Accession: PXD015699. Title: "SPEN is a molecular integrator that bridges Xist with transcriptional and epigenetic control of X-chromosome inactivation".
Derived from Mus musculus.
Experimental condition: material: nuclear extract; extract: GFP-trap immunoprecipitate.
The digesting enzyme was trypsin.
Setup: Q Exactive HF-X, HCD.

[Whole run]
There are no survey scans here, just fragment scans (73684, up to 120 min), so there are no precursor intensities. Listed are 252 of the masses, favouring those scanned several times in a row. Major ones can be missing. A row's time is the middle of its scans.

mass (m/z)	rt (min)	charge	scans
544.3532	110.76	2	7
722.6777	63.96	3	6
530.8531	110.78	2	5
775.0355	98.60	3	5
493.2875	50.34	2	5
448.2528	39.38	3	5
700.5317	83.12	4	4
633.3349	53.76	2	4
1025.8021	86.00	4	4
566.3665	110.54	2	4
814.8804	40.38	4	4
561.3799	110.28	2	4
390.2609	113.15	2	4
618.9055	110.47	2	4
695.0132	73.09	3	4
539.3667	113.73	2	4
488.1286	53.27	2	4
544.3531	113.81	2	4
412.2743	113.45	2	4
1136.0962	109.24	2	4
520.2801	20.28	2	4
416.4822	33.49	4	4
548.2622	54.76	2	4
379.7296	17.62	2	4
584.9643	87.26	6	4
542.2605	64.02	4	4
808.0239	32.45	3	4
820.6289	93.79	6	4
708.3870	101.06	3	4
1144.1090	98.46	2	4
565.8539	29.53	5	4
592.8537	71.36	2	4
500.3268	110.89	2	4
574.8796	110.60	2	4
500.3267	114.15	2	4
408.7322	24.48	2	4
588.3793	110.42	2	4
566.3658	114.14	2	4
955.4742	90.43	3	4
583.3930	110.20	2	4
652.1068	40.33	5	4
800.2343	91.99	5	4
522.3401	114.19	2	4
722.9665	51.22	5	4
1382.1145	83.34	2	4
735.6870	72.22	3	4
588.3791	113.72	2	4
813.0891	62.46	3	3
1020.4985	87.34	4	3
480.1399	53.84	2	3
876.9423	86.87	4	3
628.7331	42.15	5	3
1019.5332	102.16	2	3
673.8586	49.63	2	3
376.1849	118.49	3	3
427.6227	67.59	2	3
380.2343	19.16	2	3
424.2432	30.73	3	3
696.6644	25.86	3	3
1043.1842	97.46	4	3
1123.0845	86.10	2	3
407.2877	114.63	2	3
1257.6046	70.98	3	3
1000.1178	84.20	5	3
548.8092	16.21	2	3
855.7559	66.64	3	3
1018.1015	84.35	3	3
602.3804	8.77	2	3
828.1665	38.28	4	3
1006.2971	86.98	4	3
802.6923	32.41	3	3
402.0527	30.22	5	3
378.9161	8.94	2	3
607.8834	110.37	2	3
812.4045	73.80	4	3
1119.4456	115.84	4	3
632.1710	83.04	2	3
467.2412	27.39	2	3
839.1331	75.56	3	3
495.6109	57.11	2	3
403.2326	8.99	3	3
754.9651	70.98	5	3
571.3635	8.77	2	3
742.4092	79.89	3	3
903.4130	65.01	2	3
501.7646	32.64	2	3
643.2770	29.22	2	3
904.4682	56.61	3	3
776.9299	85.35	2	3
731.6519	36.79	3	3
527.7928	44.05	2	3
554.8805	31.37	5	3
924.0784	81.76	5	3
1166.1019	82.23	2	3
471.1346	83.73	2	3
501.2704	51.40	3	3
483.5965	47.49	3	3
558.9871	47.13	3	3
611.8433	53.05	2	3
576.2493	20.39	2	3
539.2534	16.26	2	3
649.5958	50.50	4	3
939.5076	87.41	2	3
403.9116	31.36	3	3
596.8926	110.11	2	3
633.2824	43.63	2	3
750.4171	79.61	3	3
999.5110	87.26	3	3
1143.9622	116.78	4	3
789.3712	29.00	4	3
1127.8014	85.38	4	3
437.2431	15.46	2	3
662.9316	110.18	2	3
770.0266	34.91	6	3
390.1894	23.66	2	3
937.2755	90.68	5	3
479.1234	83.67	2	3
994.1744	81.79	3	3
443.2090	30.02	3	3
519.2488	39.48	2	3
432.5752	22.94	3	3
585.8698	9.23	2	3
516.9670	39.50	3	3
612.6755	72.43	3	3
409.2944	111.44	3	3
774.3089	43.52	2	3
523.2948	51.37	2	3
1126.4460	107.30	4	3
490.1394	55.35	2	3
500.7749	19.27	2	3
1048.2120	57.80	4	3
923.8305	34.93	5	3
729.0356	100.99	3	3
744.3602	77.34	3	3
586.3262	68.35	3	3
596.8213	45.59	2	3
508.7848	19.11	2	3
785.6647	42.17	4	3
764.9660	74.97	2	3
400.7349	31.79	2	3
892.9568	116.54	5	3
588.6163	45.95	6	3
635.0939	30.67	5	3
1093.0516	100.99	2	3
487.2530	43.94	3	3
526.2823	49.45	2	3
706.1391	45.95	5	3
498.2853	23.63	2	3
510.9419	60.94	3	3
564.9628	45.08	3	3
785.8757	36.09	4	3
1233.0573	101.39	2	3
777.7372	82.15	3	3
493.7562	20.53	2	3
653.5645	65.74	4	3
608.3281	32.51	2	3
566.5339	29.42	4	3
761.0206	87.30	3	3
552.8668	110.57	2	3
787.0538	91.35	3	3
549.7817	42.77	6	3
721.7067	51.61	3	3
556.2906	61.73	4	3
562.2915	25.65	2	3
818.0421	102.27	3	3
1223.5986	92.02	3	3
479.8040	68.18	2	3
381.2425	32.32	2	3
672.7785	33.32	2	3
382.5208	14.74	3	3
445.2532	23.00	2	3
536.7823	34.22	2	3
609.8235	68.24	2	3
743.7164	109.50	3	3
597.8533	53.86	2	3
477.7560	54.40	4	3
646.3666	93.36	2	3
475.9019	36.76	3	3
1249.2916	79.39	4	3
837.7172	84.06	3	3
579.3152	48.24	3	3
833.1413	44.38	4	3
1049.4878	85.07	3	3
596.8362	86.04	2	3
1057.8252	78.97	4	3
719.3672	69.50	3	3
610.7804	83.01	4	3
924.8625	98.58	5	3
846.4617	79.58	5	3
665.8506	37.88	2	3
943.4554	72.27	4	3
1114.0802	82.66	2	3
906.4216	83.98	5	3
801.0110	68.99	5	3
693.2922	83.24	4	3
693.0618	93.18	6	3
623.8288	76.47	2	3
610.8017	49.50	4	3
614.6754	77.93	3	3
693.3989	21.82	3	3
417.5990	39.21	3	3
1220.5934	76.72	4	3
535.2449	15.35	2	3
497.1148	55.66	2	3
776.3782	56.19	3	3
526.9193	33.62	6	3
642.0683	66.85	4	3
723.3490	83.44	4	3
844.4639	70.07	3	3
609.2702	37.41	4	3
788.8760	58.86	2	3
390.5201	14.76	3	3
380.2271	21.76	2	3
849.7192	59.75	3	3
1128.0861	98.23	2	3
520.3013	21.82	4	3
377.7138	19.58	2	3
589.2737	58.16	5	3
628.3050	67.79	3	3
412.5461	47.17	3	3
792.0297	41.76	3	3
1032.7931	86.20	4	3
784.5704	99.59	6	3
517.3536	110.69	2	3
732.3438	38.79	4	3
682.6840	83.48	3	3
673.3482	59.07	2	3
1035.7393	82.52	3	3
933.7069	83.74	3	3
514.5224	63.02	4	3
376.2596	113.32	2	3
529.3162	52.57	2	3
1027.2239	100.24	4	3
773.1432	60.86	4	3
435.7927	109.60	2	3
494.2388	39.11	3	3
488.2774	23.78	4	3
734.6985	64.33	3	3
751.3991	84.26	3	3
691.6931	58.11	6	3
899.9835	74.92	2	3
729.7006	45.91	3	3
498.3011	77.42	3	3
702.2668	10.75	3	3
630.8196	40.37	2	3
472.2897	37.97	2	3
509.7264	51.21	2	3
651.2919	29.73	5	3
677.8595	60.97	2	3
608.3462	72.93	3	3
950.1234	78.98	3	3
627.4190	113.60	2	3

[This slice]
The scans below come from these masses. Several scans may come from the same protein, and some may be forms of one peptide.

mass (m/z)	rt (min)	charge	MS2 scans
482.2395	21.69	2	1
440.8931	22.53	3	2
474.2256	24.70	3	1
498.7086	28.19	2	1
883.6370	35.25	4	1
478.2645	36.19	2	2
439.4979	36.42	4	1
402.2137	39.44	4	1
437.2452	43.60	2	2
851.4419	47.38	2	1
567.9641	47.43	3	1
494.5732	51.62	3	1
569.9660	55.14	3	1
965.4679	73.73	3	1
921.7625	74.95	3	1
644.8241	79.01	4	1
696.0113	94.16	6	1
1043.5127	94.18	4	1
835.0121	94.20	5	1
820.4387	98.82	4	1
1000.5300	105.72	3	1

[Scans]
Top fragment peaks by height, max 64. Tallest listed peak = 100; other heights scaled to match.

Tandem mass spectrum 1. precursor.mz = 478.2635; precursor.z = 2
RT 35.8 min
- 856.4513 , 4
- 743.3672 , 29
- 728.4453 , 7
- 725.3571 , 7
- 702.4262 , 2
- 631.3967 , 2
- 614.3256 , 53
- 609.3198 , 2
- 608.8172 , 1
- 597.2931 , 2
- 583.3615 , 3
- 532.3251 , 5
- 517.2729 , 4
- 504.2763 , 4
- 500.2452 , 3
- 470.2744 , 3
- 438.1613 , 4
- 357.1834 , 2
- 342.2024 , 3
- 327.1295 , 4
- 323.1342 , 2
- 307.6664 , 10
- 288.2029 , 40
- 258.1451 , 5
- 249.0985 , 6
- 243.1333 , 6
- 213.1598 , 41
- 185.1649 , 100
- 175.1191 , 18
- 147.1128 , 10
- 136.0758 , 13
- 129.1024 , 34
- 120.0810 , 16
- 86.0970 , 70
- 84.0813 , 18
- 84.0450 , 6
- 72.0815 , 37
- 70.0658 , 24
Fragment matches: y1 +R at 175.1191, y2 +L at 288.2029, y4 +ND at 517.2729, y5 +P at 614.3256, y5^2+ at 307.6664, y6 +E at 743.3672, y7 +I at 856.4513, b2 +VI at 213.1598, b3 +E at 342.2024, y4-NH3 at 500.2452, y5-NH3 at 597.2931, y6-H2O at 725.3571, a2 at 185.1649, internal IE at 243.1333, internal PND at 327.1295, imm P at 70.0658, imm V at 72.0815, imm E-H2O at 84.0450, imm L/I at 86.0970
Putative IDs: {"VIEPNDLR": 0.99}

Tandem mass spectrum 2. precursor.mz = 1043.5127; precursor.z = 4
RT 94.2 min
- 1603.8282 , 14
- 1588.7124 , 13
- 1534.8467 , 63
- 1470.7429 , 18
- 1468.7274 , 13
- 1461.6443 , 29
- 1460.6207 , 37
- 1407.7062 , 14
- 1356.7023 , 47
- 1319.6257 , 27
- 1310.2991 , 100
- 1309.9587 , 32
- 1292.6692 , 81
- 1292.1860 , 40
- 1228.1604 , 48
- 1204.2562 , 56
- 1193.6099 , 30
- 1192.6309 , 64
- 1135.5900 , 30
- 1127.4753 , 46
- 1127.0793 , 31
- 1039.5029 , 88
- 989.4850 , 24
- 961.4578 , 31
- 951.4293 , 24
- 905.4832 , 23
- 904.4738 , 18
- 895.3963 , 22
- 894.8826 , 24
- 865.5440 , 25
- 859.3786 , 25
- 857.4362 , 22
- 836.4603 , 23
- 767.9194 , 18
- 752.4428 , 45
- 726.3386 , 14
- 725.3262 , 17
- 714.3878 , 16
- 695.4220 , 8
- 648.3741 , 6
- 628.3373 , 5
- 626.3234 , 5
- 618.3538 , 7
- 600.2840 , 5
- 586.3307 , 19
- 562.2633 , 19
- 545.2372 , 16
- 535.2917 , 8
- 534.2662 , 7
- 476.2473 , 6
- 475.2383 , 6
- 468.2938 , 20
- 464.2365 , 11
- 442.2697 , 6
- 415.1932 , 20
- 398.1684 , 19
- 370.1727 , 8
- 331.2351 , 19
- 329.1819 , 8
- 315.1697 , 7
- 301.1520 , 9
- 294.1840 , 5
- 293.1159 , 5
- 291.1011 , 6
Fragment matches: y3 +LAK at 331.2351, y4 +H at 468.2938, y6 +NL at 695.4220, y7 +G at 752.4428, y14 at 1534.8467, y14^2+ at 767.9194, y15^2+ +H at 836.4603, y20^2+ at 1135.5900, y23^2+ +EAL at 1292.1860, y24^3+ +K at 904.4738, y34^3+ at 1309.9587, b3 +DKG at 301.1520, b4 +N at 415.1932, b5 +F at 562.2633, b6 +Y at 725.3262, b10 at 1127.4753, b12 +WF at 1460.6207, b13 +K at 1588.7124, b14^2+ +E at 859.3786, b15^2+ +A at 894.8826, b16^2+ +L at 951.4293, y20-NH3^2+ at 1127.0793, b4-NH3 at 398.1684, b5-NH3 at 545.2372, a5 at 534.2662, internal KEA at 329.1819, internal KEAL at 442.2697, y34^3+ 13C at 1310.2991
Putative IDs: {"DKGNFYEASDWFKEALQINQDHPDAWSLIGNLHLAK": 0.90}

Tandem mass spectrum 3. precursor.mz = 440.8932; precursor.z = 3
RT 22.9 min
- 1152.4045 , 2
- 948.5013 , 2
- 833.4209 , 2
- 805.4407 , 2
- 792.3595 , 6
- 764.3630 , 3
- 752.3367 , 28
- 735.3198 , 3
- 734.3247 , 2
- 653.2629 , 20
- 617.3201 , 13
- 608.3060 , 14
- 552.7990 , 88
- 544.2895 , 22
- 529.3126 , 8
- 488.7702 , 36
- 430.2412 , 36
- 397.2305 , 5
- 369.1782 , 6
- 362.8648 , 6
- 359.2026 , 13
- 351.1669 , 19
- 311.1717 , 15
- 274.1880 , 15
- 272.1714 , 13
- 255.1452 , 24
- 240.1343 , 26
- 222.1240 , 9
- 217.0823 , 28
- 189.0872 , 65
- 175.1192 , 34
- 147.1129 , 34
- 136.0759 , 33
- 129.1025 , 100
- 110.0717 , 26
Fragment matches: y1 +R at 175.1192, y2 +P at 272.1714, y3 +S at 359.2026, y4 +A at 430.2412, y5 +V at 529.3126, y8^2+ +YRQ at 488.7702, y9^2+ +Q at 552.7990, y10^2+ +E at 617.3201, b2 +SE at 217.0823, b6 at 792.3595, y2-NH3 at 255.1452, y9-NH3^2+ at 544.2895, a2 at 189.0872, imm Y at 136.0759
Putative IDs: {"SEQYRQVASPR": 0.99}

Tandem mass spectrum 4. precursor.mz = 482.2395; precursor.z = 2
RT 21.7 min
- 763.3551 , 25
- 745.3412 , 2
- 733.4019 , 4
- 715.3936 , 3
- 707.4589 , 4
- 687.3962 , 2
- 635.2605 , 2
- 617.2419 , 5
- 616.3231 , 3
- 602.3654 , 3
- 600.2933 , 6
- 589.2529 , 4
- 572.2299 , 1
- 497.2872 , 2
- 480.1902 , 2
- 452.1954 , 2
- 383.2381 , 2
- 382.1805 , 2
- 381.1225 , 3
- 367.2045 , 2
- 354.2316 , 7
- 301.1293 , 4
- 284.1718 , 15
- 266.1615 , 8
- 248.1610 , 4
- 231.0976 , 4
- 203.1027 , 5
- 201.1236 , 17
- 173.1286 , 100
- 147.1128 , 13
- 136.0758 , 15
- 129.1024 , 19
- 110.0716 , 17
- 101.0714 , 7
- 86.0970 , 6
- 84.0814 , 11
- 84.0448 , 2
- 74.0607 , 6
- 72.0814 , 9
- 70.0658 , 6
Fragment matches: y1 +K at 147.1128, y2 +H at 284.1718, y3 +V at 383.2381, y4 +N at 497.2872, y5 +C at 600.2933, y6 +Y at 763.3551, y6^2+ at 382.1805, b2 +TV at 201.1236, y1-H2O at 129.1024, y2-H2O at 266.1615, a1 at 74.0607, a2 at 173.1286, internal YCN at 381.1225, internal VYCN at 480.1902, imm V at 72.0814, imm K-NH3 at 84.0814, imm H at 110.0716, imm Y at 136.0758
Putative IDs: {"TVYCNVHK": 0.99}

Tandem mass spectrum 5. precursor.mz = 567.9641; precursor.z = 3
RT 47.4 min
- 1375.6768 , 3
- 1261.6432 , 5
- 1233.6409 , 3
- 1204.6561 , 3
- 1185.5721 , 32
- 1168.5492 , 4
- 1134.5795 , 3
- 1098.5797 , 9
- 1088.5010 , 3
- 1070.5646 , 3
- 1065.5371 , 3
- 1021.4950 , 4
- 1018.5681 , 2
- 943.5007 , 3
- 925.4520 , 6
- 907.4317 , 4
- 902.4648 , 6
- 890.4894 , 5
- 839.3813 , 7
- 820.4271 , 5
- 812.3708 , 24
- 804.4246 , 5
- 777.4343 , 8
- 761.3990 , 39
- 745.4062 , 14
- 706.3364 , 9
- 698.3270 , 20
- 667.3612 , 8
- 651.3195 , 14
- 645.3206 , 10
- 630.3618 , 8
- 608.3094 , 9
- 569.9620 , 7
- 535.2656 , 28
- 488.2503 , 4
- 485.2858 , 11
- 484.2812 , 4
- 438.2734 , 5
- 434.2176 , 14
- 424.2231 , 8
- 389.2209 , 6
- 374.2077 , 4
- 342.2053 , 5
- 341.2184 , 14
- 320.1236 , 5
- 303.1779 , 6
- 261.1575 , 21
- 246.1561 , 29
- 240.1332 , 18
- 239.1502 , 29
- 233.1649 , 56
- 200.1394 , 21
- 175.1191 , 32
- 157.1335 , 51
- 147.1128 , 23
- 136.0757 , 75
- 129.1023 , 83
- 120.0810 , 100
Fragment matches: y1 +R at 175.1191, y2 +Q at 303.1779, y3 +M at 434.2176, y4 +T at 535.2656, y5 +Y at 698.3270, y6 +N at 812.3708, y7 +I at 925.4520, y9 +PY at 1185.5721, b2 +FI at 261.1575, b3 +Q at 389.2209, b6 +KPY at 777.4343, y9-NH3 at 1168.5492, a2 at 233.1649, internal PYI at 374.2077, internal PYIN at 488.2503, imm F at 120.0810, imm Y at 136.0757
Putative IDs: {"FIQKPYINYTMQR": 0.99}

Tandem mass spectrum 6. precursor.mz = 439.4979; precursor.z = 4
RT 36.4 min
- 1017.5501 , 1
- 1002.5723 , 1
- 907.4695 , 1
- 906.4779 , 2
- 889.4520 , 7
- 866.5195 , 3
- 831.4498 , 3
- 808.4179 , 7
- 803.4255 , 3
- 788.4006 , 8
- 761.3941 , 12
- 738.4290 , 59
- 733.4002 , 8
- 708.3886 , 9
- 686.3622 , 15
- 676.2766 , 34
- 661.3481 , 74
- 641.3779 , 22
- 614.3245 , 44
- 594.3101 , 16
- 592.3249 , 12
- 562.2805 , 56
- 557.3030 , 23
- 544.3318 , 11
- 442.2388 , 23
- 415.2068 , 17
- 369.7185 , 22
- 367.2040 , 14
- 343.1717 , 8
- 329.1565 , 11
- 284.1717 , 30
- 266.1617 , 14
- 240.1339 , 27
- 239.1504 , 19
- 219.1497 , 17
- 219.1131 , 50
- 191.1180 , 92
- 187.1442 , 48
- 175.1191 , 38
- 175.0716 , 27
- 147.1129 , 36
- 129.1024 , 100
Fragment matches: y1 +K at 147.1129, y5 at 641.3779, y6 +P at 738.4290, y6^2+ at 369.7185, y7 +K at 866.5195, b5 at 557.3030, b6 +G at 614.3245, b7 +F at 761.3941, b8 +Q at 889.4520, b9 +K at 1017.5501, y1-H2O at 129.1024, a2 at 187.1442, a7 at 733.4002, internal RAD at 343.1717, internal PPHFI at 592.3249
Putative IDs: {"TIRADGFQKPPHFIK": 0.99}

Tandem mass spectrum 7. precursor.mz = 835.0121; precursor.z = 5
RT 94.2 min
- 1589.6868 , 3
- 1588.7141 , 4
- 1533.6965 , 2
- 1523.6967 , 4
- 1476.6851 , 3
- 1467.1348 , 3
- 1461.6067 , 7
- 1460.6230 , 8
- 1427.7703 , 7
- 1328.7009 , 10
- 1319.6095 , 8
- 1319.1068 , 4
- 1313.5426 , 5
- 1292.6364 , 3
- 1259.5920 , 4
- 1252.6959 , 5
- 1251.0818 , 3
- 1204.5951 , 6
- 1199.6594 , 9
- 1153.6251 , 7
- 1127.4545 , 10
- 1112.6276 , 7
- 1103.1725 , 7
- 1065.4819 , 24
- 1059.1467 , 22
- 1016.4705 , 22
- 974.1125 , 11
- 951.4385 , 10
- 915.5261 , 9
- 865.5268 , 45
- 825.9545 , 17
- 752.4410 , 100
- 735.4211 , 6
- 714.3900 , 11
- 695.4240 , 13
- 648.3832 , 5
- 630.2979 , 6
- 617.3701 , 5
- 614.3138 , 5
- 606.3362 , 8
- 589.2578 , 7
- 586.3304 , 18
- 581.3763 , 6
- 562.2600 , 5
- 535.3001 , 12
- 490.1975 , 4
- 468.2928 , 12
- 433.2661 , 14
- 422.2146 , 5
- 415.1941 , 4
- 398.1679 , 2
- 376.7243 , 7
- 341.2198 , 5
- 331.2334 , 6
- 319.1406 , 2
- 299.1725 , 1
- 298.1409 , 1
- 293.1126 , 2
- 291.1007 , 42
The same neutral mass as scan 2, at another charge and at about the same time. Shared peaks include scan 2's b10, b12, b13, b16^2+, y3, y4, y6 and y7.
Fragment matches: y3 +LAK at 331.2334, y4 +H at 468.2928, y5 +L at 581.3763, y6 +N at 695.4240, y7 +G at 752.4410, y7^2+ at 376.7243, y8 +I at 865.5268, y8^2+ at 433.2661, b4 at 415.1941, b5 +F at 562.2600, b10 at 1127.4545, b11 +W at 1313.5426, b12 +F at 1460.6230, b13 +K at 1588.7141, b16^2+ +EAL at 951.4385, b22^2+ at 1319.1068, b25^3+ +PDA at 974.1125, y7-NH3 at 735.4211, b4-NH3 at 398.1679, internal YE at 293.1126, internal GNF at 319.1406, internal GNLH at 422.2146, b22^2+ 13C at 1319.6095
Putative IDs: {"DKGNFYEASDWFKEALQINQDHPDAWSLIGNLHLAK": 0.90}

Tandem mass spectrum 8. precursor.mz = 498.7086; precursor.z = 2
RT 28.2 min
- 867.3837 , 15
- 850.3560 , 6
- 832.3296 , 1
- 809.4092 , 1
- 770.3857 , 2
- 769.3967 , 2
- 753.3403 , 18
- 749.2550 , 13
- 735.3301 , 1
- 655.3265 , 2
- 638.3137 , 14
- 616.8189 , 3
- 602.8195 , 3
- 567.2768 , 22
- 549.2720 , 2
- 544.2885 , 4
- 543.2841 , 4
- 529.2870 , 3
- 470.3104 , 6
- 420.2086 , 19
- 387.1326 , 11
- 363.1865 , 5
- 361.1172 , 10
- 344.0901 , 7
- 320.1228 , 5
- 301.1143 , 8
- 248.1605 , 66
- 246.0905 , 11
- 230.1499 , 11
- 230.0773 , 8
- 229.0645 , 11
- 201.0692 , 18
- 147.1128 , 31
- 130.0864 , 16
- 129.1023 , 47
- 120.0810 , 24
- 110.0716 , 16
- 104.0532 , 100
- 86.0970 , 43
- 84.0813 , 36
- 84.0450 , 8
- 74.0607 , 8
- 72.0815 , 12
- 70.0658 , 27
Fragment matches: y1 +K at 147.1128, y2 +T at 248.1605, y3 +D at 363.1865, y4 +G at 420.2086, y5 +F at 567.2768, y6 +A at 638.3137, y7 +D[Dehydrated] at 735.3301, b7 at 749.2550, y1-H2O at 129.1023, y1-NH3 at 130.0864, y2-H2O at 230.1499, y5-H2O at 549.2720, internal FGD at 320.1228, imm T at 74.0607, imm K-NH3 at 84.0813, imm M at 104.0532, imm F at 120.0810
Putative IDs: {"M[Oxidation]ND[Dehydrated]AFGDTK": 0.35, "other": 0.65}

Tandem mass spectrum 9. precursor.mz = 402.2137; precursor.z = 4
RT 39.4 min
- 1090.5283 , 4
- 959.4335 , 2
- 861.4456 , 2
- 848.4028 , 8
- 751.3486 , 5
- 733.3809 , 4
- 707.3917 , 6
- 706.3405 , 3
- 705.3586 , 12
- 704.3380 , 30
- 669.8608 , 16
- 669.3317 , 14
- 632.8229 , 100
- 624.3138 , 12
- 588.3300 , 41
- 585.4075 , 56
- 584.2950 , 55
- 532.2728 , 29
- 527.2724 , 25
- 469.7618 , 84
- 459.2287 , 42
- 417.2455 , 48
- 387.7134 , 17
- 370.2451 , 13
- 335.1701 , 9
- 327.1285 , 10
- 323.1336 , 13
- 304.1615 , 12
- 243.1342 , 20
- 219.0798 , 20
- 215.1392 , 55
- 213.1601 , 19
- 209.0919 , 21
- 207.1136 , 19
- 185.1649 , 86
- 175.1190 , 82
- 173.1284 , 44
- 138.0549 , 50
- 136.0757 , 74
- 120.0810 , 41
Against scan 1, this peptide measures about 650.31 Da heavier. Recurring here: scan 1's b2 and y1. Shifted by that mass, divided by the ion's charge: that scan's y5^2+ to 632.8229 (y10^2+ here).
Fragment matches: y1 +R at 175.1190, y2 +E at 304.1615, y3 +I at 417.2455, y4 +D at 532.2728, y5 +H at 669.3317, y5^2+ at 335.1701, y7^2+ +LR at 469.7618, y8^2+ +D at 527.2724, y9^2+ +N at 584.2950, y10^2+ +P at 632.8229, b2 +VI at 213.1601, y10-NH3^2+ at 624.3138, a2 at 185.1649, internal IE-CO at 215.1392, internal IE at 243.1342, internal PND at 327.1285
Putative IDs: {"VIEPNDLRHDIER": 0.99}

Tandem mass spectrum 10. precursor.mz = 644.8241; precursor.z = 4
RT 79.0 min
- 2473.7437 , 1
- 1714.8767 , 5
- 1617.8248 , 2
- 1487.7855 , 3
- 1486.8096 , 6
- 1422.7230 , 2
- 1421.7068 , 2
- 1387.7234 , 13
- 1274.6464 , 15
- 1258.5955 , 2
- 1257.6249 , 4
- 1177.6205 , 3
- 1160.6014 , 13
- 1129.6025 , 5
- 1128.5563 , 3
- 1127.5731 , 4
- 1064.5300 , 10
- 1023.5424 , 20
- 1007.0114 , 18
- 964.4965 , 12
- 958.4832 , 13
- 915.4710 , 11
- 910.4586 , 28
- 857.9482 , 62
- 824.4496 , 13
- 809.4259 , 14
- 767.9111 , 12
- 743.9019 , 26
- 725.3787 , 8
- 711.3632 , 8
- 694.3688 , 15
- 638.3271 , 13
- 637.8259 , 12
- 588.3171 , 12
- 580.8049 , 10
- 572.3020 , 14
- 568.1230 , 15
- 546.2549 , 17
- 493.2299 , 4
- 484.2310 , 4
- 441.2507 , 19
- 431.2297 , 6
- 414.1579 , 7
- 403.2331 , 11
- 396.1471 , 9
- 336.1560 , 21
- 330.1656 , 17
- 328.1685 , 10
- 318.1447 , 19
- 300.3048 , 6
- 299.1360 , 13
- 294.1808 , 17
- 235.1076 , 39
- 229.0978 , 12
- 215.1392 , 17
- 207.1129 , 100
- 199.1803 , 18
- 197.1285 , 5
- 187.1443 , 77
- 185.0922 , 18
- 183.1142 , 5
Fragment matches: y2 +FK at 294.1808, y3 +F at 441.2507, y4 +F at 588.3171, y5 +H at 725.3787, y7 +AN at 910.4586, y8 +L at 1023.5424, y9 +H at 1160.6014, y9^2+ at 580.8049, y10 +N at 1274.6464, y10^2+ at 637.8259, y11 +L at 1387.7234, y11^2+ at 694.3688, y12 +V at 1486.8096, y12^2+ at 743.9019, y13 +M at 1617.8248, y13^2+ at 809.4259, y14 +P at 1714.8767, y14^2+ at 857.9482, y14^3+ at 572.3020, y16^2+ +SN at 958.4832, y17^2+ +P at 1007.0114, y18^2+ +D at 1064.5300, b2 +AY at 235.1076, b3 +T at 336.1560, y10-NH3 at 1257.6249, b3-H2O at 318.1447, b4-H2O at 431.2297, b5-H2O at 546.2549, a2 at 207.1129, internal PS at 185.0922, internal TI-CO at 187.1443, internal TI-H2O at 197.1285, internal TI at 215.1392, internal PSN at 299.1360, internal PMV at 328.1685, internal TID at 330.1656, internal YTID at 493.2299, y10^2+ 13C at 638.3271
Putative IDs: {"AYTIDPSNPMVLNHLANHFFFK": 0.99}

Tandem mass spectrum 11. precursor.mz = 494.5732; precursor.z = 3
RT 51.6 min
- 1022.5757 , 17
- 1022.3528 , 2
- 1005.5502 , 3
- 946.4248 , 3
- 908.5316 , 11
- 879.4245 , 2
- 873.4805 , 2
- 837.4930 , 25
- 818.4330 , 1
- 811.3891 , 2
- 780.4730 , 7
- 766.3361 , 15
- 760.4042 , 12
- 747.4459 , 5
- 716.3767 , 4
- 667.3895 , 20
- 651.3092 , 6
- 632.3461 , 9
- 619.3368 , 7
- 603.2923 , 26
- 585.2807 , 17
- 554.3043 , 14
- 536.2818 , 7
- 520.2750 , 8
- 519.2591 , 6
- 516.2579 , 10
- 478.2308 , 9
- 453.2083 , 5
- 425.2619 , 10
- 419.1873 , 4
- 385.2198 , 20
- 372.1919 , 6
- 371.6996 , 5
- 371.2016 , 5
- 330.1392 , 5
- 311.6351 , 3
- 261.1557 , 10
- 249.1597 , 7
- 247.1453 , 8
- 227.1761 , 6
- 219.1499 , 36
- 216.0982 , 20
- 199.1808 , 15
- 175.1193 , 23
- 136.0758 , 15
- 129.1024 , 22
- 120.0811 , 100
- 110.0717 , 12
Fragment matches: y2 +NK at 261.1557, y4 +FQ at 536.2818, y5 +D at 651.3092, y6 +D at 766.3361, y7 +L at 879.4245, b3 +RID at 385.2198, b4 +M at 516.2579, b5 +S at 603.2923, b6 +L at 716.3767, b8 +DD at 946.4248, y1-H2O at 129.1024, y3-H2O at 371.2016, y3-NH3 at 372.1919, y4-NH3 at 519.2591, b5-H2O at 585.2807, imm F at 120.0811
Putative IDs: {"RIDMSLDDFQNK": 0.99}
Likely interfering peptide: VFSQNAGLLEHLR, charge 3, m/z 495.27; its peaks: y1 at 175.1193, b2 at 247.1453, y3 at 425.2619, y4 at 554.3043, y5 at 667.3895, y6 at 780.4730, y7 at 837.4930, y8 at 908.5316, y9 at 1022.5757

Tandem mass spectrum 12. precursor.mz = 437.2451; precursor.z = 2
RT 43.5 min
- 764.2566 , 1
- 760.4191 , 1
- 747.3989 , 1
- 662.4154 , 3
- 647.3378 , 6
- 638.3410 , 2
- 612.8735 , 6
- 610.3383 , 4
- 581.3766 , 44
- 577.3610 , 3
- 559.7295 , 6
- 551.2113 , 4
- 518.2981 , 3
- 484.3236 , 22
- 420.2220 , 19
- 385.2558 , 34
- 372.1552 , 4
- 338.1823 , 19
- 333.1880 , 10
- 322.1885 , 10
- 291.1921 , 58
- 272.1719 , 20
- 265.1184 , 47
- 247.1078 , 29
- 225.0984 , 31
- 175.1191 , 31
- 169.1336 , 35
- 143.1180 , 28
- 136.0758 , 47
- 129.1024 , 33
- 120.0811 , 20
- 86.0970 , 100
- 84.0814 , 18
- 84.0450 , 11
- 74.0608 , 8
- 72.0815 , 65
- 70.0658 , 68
Fragment matches: y1 +R at 175.1191, y2 +P at 272.1719, y3 +L at 385.2558, y4 +V at 484.3236, y5 +P at 581.3766, y5^2+ at 291.1921, b3-H2O at 372.1552, a2 at 265.1184, imm P at 70.0658, imm V at 72.0815, imm E-H2O at 84.0450, imm L/I at 86.0970, imm Y at 136.0758
Putative IDs: {"EYPVLPR": 0.99}

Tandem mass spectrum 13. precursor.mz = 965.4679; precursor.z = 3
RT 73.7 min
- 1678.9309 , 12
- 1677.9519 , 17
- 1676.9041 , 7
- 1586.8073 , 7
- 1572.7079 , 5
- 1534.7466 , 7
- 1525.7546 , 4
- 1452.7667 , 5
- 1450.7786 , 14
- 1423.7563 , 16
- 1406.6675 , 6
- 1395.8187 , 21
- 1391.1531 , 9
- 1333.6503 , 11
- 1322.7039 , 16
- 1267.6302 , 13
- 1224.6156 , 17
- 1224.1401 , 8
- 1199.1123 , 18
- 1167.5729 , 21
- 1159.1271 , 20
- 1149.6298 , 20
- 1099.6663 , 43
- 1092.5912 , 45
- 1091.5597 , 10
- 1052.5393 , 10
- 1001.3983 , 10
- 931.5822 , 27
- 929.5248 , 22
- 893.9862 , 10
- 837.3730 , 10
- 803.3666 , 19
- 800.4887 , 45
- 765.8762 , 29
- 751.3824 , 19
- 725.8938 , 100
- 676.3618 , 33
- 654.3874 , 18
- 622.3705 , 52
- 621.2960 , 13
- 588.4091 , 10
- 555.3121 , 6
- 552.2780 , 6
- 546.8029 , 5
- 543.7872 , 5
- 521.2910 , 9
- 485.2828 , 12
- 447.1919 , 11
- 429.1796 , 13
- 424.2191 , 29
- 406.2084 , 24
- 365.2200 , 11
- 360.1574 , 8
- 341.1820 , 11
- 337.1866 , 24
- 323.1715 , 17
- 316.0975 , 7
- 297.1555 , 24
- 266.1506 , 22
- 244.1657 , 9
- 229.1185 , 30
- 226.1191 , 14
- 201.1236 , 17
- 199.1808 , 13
Fragment matches: y5 at 588.4091, y7 +PD at 800.4887, y8 +E at 929.5248, y9 +Y at 1092.5912, y9^2+ at 546.8029, y11 +MV at 1322.7039, y12 +T at 1423.7563, y13 +Y at 1586.8073, y17^2+ at 1052.5393, y19^2+ +DD at 1167.5729, y21^2+ +SL at 1267.6302, b2 +ID at 229.1185, b3 +M at 360.1574, b4 +S at 447.1919, b4-H2O at 429.1796, a2 at 201.1236, internal PDK at 341.1820, internal NKY at 406.2084, internal PDKTL at 555.3121, internal PDKTLV at 654.3874
Putative IDs: {"IDMSLDDFQNKYTMVYEPDKTLVK isolated at M+1": 0.35, "IDMSLDDFQN[Deamidated]KYTMVYEPDKTLVK": 0.20, "IDMSLDDFQ[Deamidated]NKYTMVYEPDKTLVK": 0.10, "other": 0.35}

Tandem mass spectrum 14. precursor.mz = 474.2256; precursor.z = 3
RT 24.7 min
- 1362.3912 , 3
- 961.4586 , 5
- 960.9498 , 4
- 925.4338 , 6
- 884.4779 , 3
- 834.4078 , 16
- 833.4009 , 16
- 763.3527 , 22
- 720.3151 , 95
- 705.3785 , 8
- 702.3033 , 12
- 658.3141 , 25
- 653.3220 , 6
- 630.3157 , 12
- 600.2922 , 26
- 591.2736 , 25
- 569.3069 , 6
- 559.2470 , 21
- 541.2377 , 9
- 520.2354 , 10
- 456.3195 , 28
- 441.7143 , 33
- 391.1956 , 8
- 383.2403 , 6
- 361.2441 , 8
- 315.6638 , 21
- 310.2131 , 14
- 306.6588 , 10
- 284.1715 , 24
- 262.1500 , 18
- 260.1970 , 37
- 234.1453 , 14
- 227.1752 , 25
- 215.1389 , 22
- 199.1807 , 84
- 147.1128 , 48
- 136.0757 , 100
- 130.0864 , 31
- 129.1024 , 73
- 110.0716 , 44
Against scan 4, this peptide measures about 457.19 Da heavier. The peaks in common include scan 4's y1, y2, y3, y5 and y6. Shifted by that mass: that scan's b2 to 658.3141 (b6 here).
Fragment matches: y1 +K at 147.1128, y2 +H at 284.1715, y3 +V at 383.2403, y5 +CN at 600.2922, y6 +Y at 763.3527, y11^2+ at 653.3220, b5 at 559.2470, b6 +V at 658.3141, y1-H2O at 129.1024, y1-NH3 at 130.0864, b5-H2O at 541.2377, a6 at 630.3157, imm H at 110.0716, imm Y at 136.0757
Putative IDs: {"DGERTVYCNVHK": 0.99}
Likely interfering peptide: IIEAEESR, charge 2, m/z 473.75; its peaks: b2 at 227.1752, y2 at 262.1500, y3 at 391.1956, y4 at 520.2354, y5 at 591.2736, y6 at 720.3151, y7 at 833.4009

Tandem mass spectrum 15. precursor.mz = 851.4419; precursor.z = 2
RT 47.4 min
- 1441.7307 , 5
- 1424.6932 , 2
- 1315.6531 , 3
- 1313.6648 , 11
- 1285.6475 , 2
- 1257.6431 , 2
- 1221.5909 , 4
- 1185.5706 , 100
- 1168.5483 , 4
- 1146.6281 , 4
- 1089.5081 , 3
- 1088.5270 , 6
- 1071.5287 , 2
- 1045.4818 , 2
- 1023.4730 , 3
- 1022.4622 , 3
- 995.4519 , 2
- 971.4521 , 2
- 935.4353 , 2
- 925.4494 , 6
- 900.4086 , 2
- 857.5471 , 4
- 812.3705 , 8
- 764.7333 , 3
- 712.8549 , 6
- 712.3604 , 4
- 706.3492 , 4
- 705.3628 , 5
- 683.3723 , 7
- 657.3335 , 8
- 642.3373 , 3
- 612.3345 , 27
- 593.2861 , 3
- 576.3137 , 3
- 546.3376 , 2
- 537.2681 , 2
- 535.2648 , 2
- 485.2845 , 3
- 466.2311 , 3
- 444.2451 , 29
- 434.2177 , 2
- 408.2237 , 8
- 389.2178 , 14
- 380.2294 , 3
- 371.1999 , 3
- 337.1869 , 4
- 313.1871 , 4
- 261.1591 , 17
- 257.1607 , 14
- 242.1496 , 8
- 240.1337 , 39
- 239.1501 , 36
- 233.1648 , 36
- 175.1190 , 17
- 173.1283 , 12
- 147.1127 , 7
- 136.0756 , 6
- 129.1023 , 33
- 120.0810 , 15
Same neutral mass as scan 5, in a different charge state and at about the same time. Recurring here: that scan's b2, b3, y1, y3, y4, y6, y7 and y9.
Fragment matches: y1 +R at 175.1190, y3 +MQ at 434.2177, y4 +T at 535.2648, y6 +NY at 812.3705, y7 +I at 925.4494, y8 +Y at 1088.5270, y9 +P at 1185.5706, y9^2+ at 593.2861, y10 +K at 1313.6648, y10^2+ at 657.3335, y11 +Q at 1441.7307, b2 +FI at 261.1591, b3 +Q at 389.2178, y9-NH3 at 1168.5483, y11-NH3 at 1424.6932, y11-H2O^2+ at 712.3604, y11-NH3^2+ at 712.8549, a2 at 233.1648, internal IQ at 242.1496, internal QK at 257.1607, imm F at 120.0810, imm Y at 136.0756
Putative IDs: {"FIQKPYINYTMQR": 0.99}

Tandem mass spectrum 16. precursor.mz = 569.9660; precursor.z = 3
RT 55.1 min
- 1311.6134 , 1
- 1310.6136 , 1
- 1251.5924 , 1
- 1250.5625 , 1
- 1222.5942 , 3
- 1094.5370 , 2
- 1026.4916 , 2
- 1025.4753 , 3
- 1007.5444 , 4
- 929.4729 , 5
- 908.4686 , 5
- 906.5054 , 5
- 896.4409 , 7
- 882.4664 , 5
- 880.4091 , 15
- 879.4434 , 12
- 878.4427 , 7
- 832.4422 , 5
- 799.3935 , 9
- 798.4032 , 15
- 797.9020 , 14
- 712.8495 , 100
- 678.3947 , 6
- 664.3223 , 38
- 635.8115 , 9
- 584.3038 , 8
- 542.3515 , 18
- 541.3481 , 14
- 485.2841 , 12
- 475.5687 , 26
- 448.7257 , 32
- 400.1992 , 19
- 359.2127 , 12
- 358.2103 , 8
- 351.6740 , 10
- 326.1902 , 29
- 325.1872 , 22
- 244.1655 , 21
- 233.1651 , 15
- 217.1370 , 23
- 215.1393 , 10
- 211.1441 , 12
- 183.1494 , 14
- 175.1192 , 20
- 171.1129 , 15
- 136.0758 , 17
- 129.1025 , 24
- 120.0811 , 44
Fragment matches: y1 +R at 175.1192, y10^2+ at 635.8115, y11^2+ +G at 664.3223, y12^2+ +P at 712.8495, y12^3+ at 475.5687, y14^2+ +GL at 797.9020, b2 +LG at 171.1129, y8-NH3 at 1025.4753, y11-NH3 at 1310.6136, internal GLPG at 325.1872, imm F at 120.0811, imm Y at 136.0758, y14^2+ 13C at 798.4032, y11-NH3 13C at 1311.6134
Putative IDs: {"LGLPGEVFGRSEQYR": 0.90}

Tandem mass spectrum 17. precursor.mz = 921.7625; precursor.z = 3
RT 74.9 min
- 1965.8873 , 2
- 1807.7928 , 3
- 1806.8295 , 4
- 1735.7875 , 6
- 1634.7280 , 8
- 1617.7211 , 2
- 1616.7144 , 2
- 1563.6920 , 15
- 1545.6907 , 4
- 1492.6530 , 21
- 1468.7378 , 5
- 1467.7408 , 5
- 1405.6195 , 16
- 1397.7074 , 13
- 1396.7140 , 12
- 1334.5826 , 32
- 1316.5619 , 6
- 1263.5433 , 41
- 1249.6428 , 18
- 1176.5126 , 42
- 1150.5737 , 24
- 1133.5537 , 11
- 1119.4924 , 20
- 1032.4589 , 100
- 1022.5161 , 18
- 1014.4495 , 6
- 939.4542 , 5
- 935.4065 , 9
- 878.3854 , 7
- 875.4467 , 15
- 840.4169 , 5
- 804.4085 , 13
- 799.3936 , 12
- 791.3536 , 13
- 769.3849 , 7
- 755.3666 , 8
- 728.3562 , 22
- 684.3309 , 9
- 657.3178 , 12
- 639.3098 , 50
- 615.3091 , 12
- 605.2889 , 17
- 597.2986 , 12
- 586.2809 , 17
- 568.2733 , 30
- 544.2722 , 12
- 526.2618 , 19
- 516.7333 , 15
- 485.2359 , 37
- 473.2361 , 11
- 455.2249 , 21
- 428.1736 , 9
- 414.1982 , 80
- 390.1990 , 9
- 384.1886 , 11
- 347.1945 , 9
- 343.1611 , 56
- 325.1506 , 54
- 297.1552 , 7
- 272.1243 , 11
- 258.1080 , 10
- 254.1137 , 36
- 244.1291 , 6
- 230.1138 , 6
Fragment matches: y4 at 390.1990, y7 +GSA at 605.2889, y9 +GE at 791.3536, y10 +S at 878.3854, y11 +G at 935.4065, y12 +P at 1032.4589, y12^2+ at 516.7333, y13 +S at 1119.4924, y14 +G at 1176.5126, y15 +S at 1263.5433, y16 +A at 1334.5826, y17 +A at 1405.6195, y18 +S at 1492.6530, y19 +A at 1563.6920, y20 +A at 1634.7280, y21 +T at 1735.7875, b3 +[Acetyl]-AAS at 272.1243, b4 +A at 343.1611, b5 +A at 414.1982, b6 +A at 485.2359, b7 +T at 586.2809, b8 +A at 657.3178, b9 +A at 728.3562, b10 +A at 799.3936, y12-H2O at 1014.4495, y16-H2O at 1316.5619, y19-H2O at 1545.6907, y20-H2O at 1616.7144, b3-H2O at 254.1137, b4-H2O at 325.1506, b7-H2O at 568.2733, b8-H2O at 639.3098, b12-H2O at 939.4542, a3 at 244.1291, internal ASA at 230.1138, y20-H2O 13C at 1617.7211
Putative IDs: {"[Acetyl]-AASAAATAAASAATAASAASGSPGSGEGSAGGEK": 0.99}
Likely interfering peptide: STGEAFVQFASQEIAEK, charge 2, m/z 921.45; its peaks: y3 at 347.1945, y7 at 804.4085, y8 at 875.4467, y9 at 1022.5161, y10 at 1150.5737, y11 at 1249.6428, y12 at 1396.7140, y13 at 1467.7408

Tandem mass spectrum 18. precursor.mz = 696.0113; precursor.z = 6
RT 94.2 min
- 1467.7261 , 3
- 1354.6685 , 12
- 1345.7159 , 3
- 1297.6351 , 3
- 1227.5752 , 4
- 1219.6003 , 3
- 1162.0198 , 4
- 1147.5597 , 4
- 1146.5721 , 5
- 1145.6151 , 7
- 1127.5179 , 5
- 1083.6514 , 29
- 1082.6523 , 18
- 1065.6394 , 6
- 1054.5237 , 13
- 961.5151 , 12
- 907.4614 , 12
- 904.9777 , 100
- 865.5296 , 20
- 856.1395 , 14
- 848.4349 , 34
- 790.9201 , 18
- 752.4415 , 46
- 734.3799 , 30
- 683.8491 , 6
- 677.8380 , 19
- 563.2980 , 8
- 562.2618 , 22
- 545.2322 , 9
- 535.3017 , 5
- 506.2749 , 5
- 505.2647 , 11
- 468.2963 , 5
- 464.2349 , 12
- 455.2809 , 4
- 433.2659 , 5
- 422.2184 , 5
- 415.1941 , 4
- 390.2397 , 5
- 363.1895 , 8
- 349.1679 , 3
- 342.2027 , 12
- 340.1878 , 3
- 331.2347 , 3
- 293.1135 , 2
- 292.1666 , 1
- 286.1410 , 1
Same neutral mass as scan 7, in a different charge state and at about the same time. The peaks in common include scan 7's b4, b5, y3, y4, y7, y8 and y8^2+.
Fragment matches: y3 +LAK at 331.2347, y4 +H at 468.2963, y7 +GNL at 752.4415, y8 +I at 865.5296, y8^2+ at 433.2659, y10 +SL at 1065.6394, b4 at 415.1941, b5 +F at 562.2618, b5-NH3 at 545.2322, internal GNLH at 422.2184
Putative IDs: {"DKGNFYEASDWFKEALQINQDHPDAWSLIGNLHLAK": 0.60, "other": 0.40}

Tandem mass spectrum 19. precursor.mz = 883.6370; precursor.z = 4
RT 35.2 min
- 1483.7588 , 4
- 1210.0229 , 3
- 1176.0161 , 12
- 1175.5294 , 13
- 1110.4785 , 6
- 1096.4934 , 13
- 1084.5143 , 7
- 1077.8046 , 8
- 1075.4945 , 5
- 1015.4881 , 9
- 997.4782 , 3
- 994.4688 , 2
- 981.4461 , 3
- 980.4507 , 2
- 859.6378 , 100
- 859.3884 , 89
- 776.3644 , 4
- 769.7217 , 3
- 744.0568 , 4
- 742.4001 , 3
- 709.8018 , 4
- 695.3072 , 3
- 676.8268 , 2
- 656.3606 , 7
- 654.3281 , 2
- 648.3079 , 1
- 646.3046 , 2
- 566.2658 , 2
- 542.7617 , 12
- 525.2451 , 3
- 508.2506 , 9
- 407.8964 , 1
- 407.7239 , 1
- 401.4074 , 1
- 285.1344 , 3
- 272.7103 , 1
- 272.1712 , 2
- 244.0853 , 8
Fragment matches: nothing assigned
Putative IDs: no reliable match

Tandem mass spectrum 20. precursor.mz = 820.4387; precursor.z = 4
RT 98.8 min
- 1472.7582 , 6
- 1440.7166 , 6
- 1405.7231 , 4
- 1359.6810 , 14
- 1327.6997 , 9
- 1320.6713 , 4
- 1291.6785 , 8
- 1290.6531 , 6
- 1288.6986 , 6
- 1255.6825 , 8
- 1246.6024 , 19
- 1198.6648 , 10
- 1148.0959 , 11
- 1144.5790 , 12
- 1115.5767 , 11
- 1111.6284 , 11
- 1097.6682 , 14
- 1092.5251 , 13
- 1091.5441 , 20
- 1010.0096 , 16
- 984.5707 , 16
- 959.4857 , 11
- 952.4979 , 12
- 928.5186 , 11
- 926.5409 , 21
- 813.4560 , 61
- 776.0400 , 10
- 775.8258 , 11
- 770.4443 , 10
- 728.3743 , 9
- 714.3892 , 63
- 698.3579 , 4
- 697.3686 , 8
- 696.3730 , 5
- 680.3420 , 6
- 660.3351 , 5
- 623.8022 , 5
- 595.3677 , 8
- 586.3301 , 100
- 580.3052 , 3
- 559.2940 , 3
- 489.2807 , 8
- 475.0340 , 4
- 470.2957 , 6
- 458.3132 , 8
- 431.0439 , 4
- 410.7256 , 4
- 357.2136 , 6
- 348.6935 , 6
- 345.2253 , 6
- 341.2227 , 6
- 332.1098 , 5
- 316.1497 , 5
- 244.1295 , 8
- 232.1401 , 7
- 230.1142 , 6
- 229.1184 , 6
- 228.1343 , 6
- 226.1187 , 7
Fragment matches: y2 +GR at 232.1401, y3 +L at 345.2253, y4 +L at 458.3132, y5 +H at 595.3677, y8 +DQN at 952.4979, y9 +Y at 1115.5767, y10 +M at 1246.6024, y10^2+ at 623.8022, y11 +I at 1359.6810, y11^2+ at 680.3420, y12 +I at 1472.7582, y16^2+ at 959.4857, y17^2+ +T at 1010.0096, y18^2+ +Y at 1091.5441, y19^2+ +L at 1148.0959, y22^2+ +ATL at 1290.6531, b2 +KD at 244.1295, b3 +L at 357.2136, b4 +I at 470.2957, b7 +TQA at 770.4443, b9 +TL at 984.5707, b10 +L at 1097.6682, y7-NH3^2+ at 410.7256, y12-NH3^2+ at 728.3743, b2-H2O at 226.1187
Putative IDs: {"KDLITQATLLYTMADKIIMYDQNHLLGR": 0.99}

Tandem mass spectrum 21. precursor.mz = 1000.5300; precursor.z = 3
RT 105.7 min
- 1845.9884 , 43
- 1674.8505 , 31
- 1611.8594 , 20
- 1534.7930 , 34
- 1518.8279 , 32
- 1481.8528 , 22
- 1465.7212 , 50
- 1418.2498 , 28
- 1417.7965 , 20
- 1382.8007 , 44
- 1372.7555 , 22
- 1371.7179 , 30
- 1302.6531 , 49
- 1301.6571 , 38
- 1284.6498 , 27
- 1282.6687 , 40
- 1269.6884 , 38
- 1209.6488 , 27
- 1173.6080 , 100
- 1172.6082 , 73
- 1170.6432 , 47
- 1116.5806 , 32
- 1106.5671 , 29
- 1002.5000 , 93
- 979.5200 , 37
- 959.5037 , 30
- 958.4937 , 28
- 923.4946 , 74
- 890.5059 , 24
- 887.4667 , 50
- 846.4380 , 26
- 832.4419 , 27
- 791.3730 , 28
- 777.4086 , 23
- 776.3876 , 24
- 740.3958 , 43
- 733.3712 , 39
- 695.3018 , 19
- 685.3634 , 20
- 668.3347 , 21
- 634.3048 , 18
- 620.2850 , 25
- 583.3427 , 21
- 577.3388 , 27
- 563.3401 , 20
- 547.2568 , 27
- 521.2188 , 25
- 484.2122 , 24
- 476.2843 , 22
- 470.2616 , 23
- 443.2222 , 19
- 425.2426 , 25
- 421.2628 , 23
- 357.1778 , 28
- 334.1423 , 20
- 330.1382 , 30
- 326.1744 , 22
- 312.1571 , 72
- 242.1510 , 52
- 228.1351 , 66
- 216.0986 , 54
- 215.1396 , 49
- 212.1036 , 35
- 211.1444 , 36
Fragment matches: y3 +FVR at 421.2628, y11 at 1371.7179, y12 +Y at 1534.7930, y15 +PTL at 1845.9884, y15^2+ at 923.4946, b2 +TN at 216.0986, b3 +N at 330.1382, b4 +L at 443.2222, b6 +EL at 685.3634, b6-NH3 at 668.3347
Putative IDs: {"TNNLELLQVEPTLYEDLTEHLIFVR": 0.90}

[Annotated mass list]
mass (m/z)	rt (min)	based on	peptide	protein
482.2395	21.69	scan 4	TVYCNVHK	Trim28
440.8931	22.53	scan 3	SEQYRQVASPR	Zic2
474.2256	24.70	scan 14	DGERTVYCNVHK	Trim28
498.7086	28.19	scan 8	M[Oxidation]ND[Dehydrated]AFGDTK (only a guess)	Trim28, if the peptide is right
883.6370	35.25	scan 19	no label	-
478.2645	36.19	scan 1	VIEPNDLR	Bclaf3
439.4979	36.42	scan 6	TIRADGFQKPPHFIK	Bclaf3
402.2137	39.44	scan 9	VIEPNDLRHDIER	Bclaf3
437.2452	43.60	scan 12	EYPVLPR	Bclaf3
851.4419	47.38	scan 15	FIQKPYINYTMQR	Bclaf3
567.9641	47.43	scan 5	FIQKPYINYTMQR	Bclaf3
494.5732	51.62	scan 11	RIDMSLDDFQNK	Bclaf3
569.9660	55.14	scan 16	LGLPGEVFGRSEQYR	Zic2
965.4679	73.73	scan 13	IDMSLDDFQNKYTMVYEPDKTLVK isolated at M+1 (only a guess)	Bclaf3, if the peptide is right
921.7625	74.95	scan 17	[Acetyl]-AASAAATAAASAATAASAASGSPGSGEGSAGGEK	Trim28
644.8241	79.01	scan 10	AYTIDPSNPMVLNHLANHFFFK	Ctr9
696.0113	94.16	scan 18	DKGNFYEASDWFKEALQINQDHPDAWSLIGNLHLAK (uncertain)	Ctr9, if the peptide is right
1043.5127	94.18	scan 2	DKGNFYEASDWFKEALQINQDHPDAWSLIGNLHLAK	Ctr9
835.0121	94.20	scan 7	DKGNFYEASDWFKEALQINQDHPDAWSLIGNLHLAK	Ctr9
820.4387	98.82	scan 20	KDLITQATLLYTMADKIIMYDQNHLLGR	Ctr9
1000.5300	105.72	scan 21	TNNLELLQVEPTLYEDLTEHLIFVR	Bclaf3

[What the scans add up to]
- Scans 1, 5, 6, 9, 11, 12, 15 and 21: 7 peptides of BCLAF1 and THRAP3 family member 3 (Bclaf3, A2AG58). These scans cover residues 537-548, 562-574, 608-622, 628-640 and 718-749 of its 752 residues. Scan 13 may belong here too.
- Scans 2, 7, 10 and 20: 3 peptides of RNA polymerase-associated protein CTR9 homolog (Ctr9, Q62018). These scans cover residues 107-134, 261-282 and 543-578 of its 1173 residues. Scan 18 may belong here too.
- Scans 3 and 16: 2 peptides of Zinc finger protein ZIC 2 (Zic2, Q62520). These scans cover residues 182-202 of its 530 residues.
- Scans 4, 14 and 17: 3 peptides of Transcription intermediary factor 1-beta (Trim28, Q62318). These scans cover residues 2-35 and 203-214 of its 834 residues. Scan 8 may belong here too.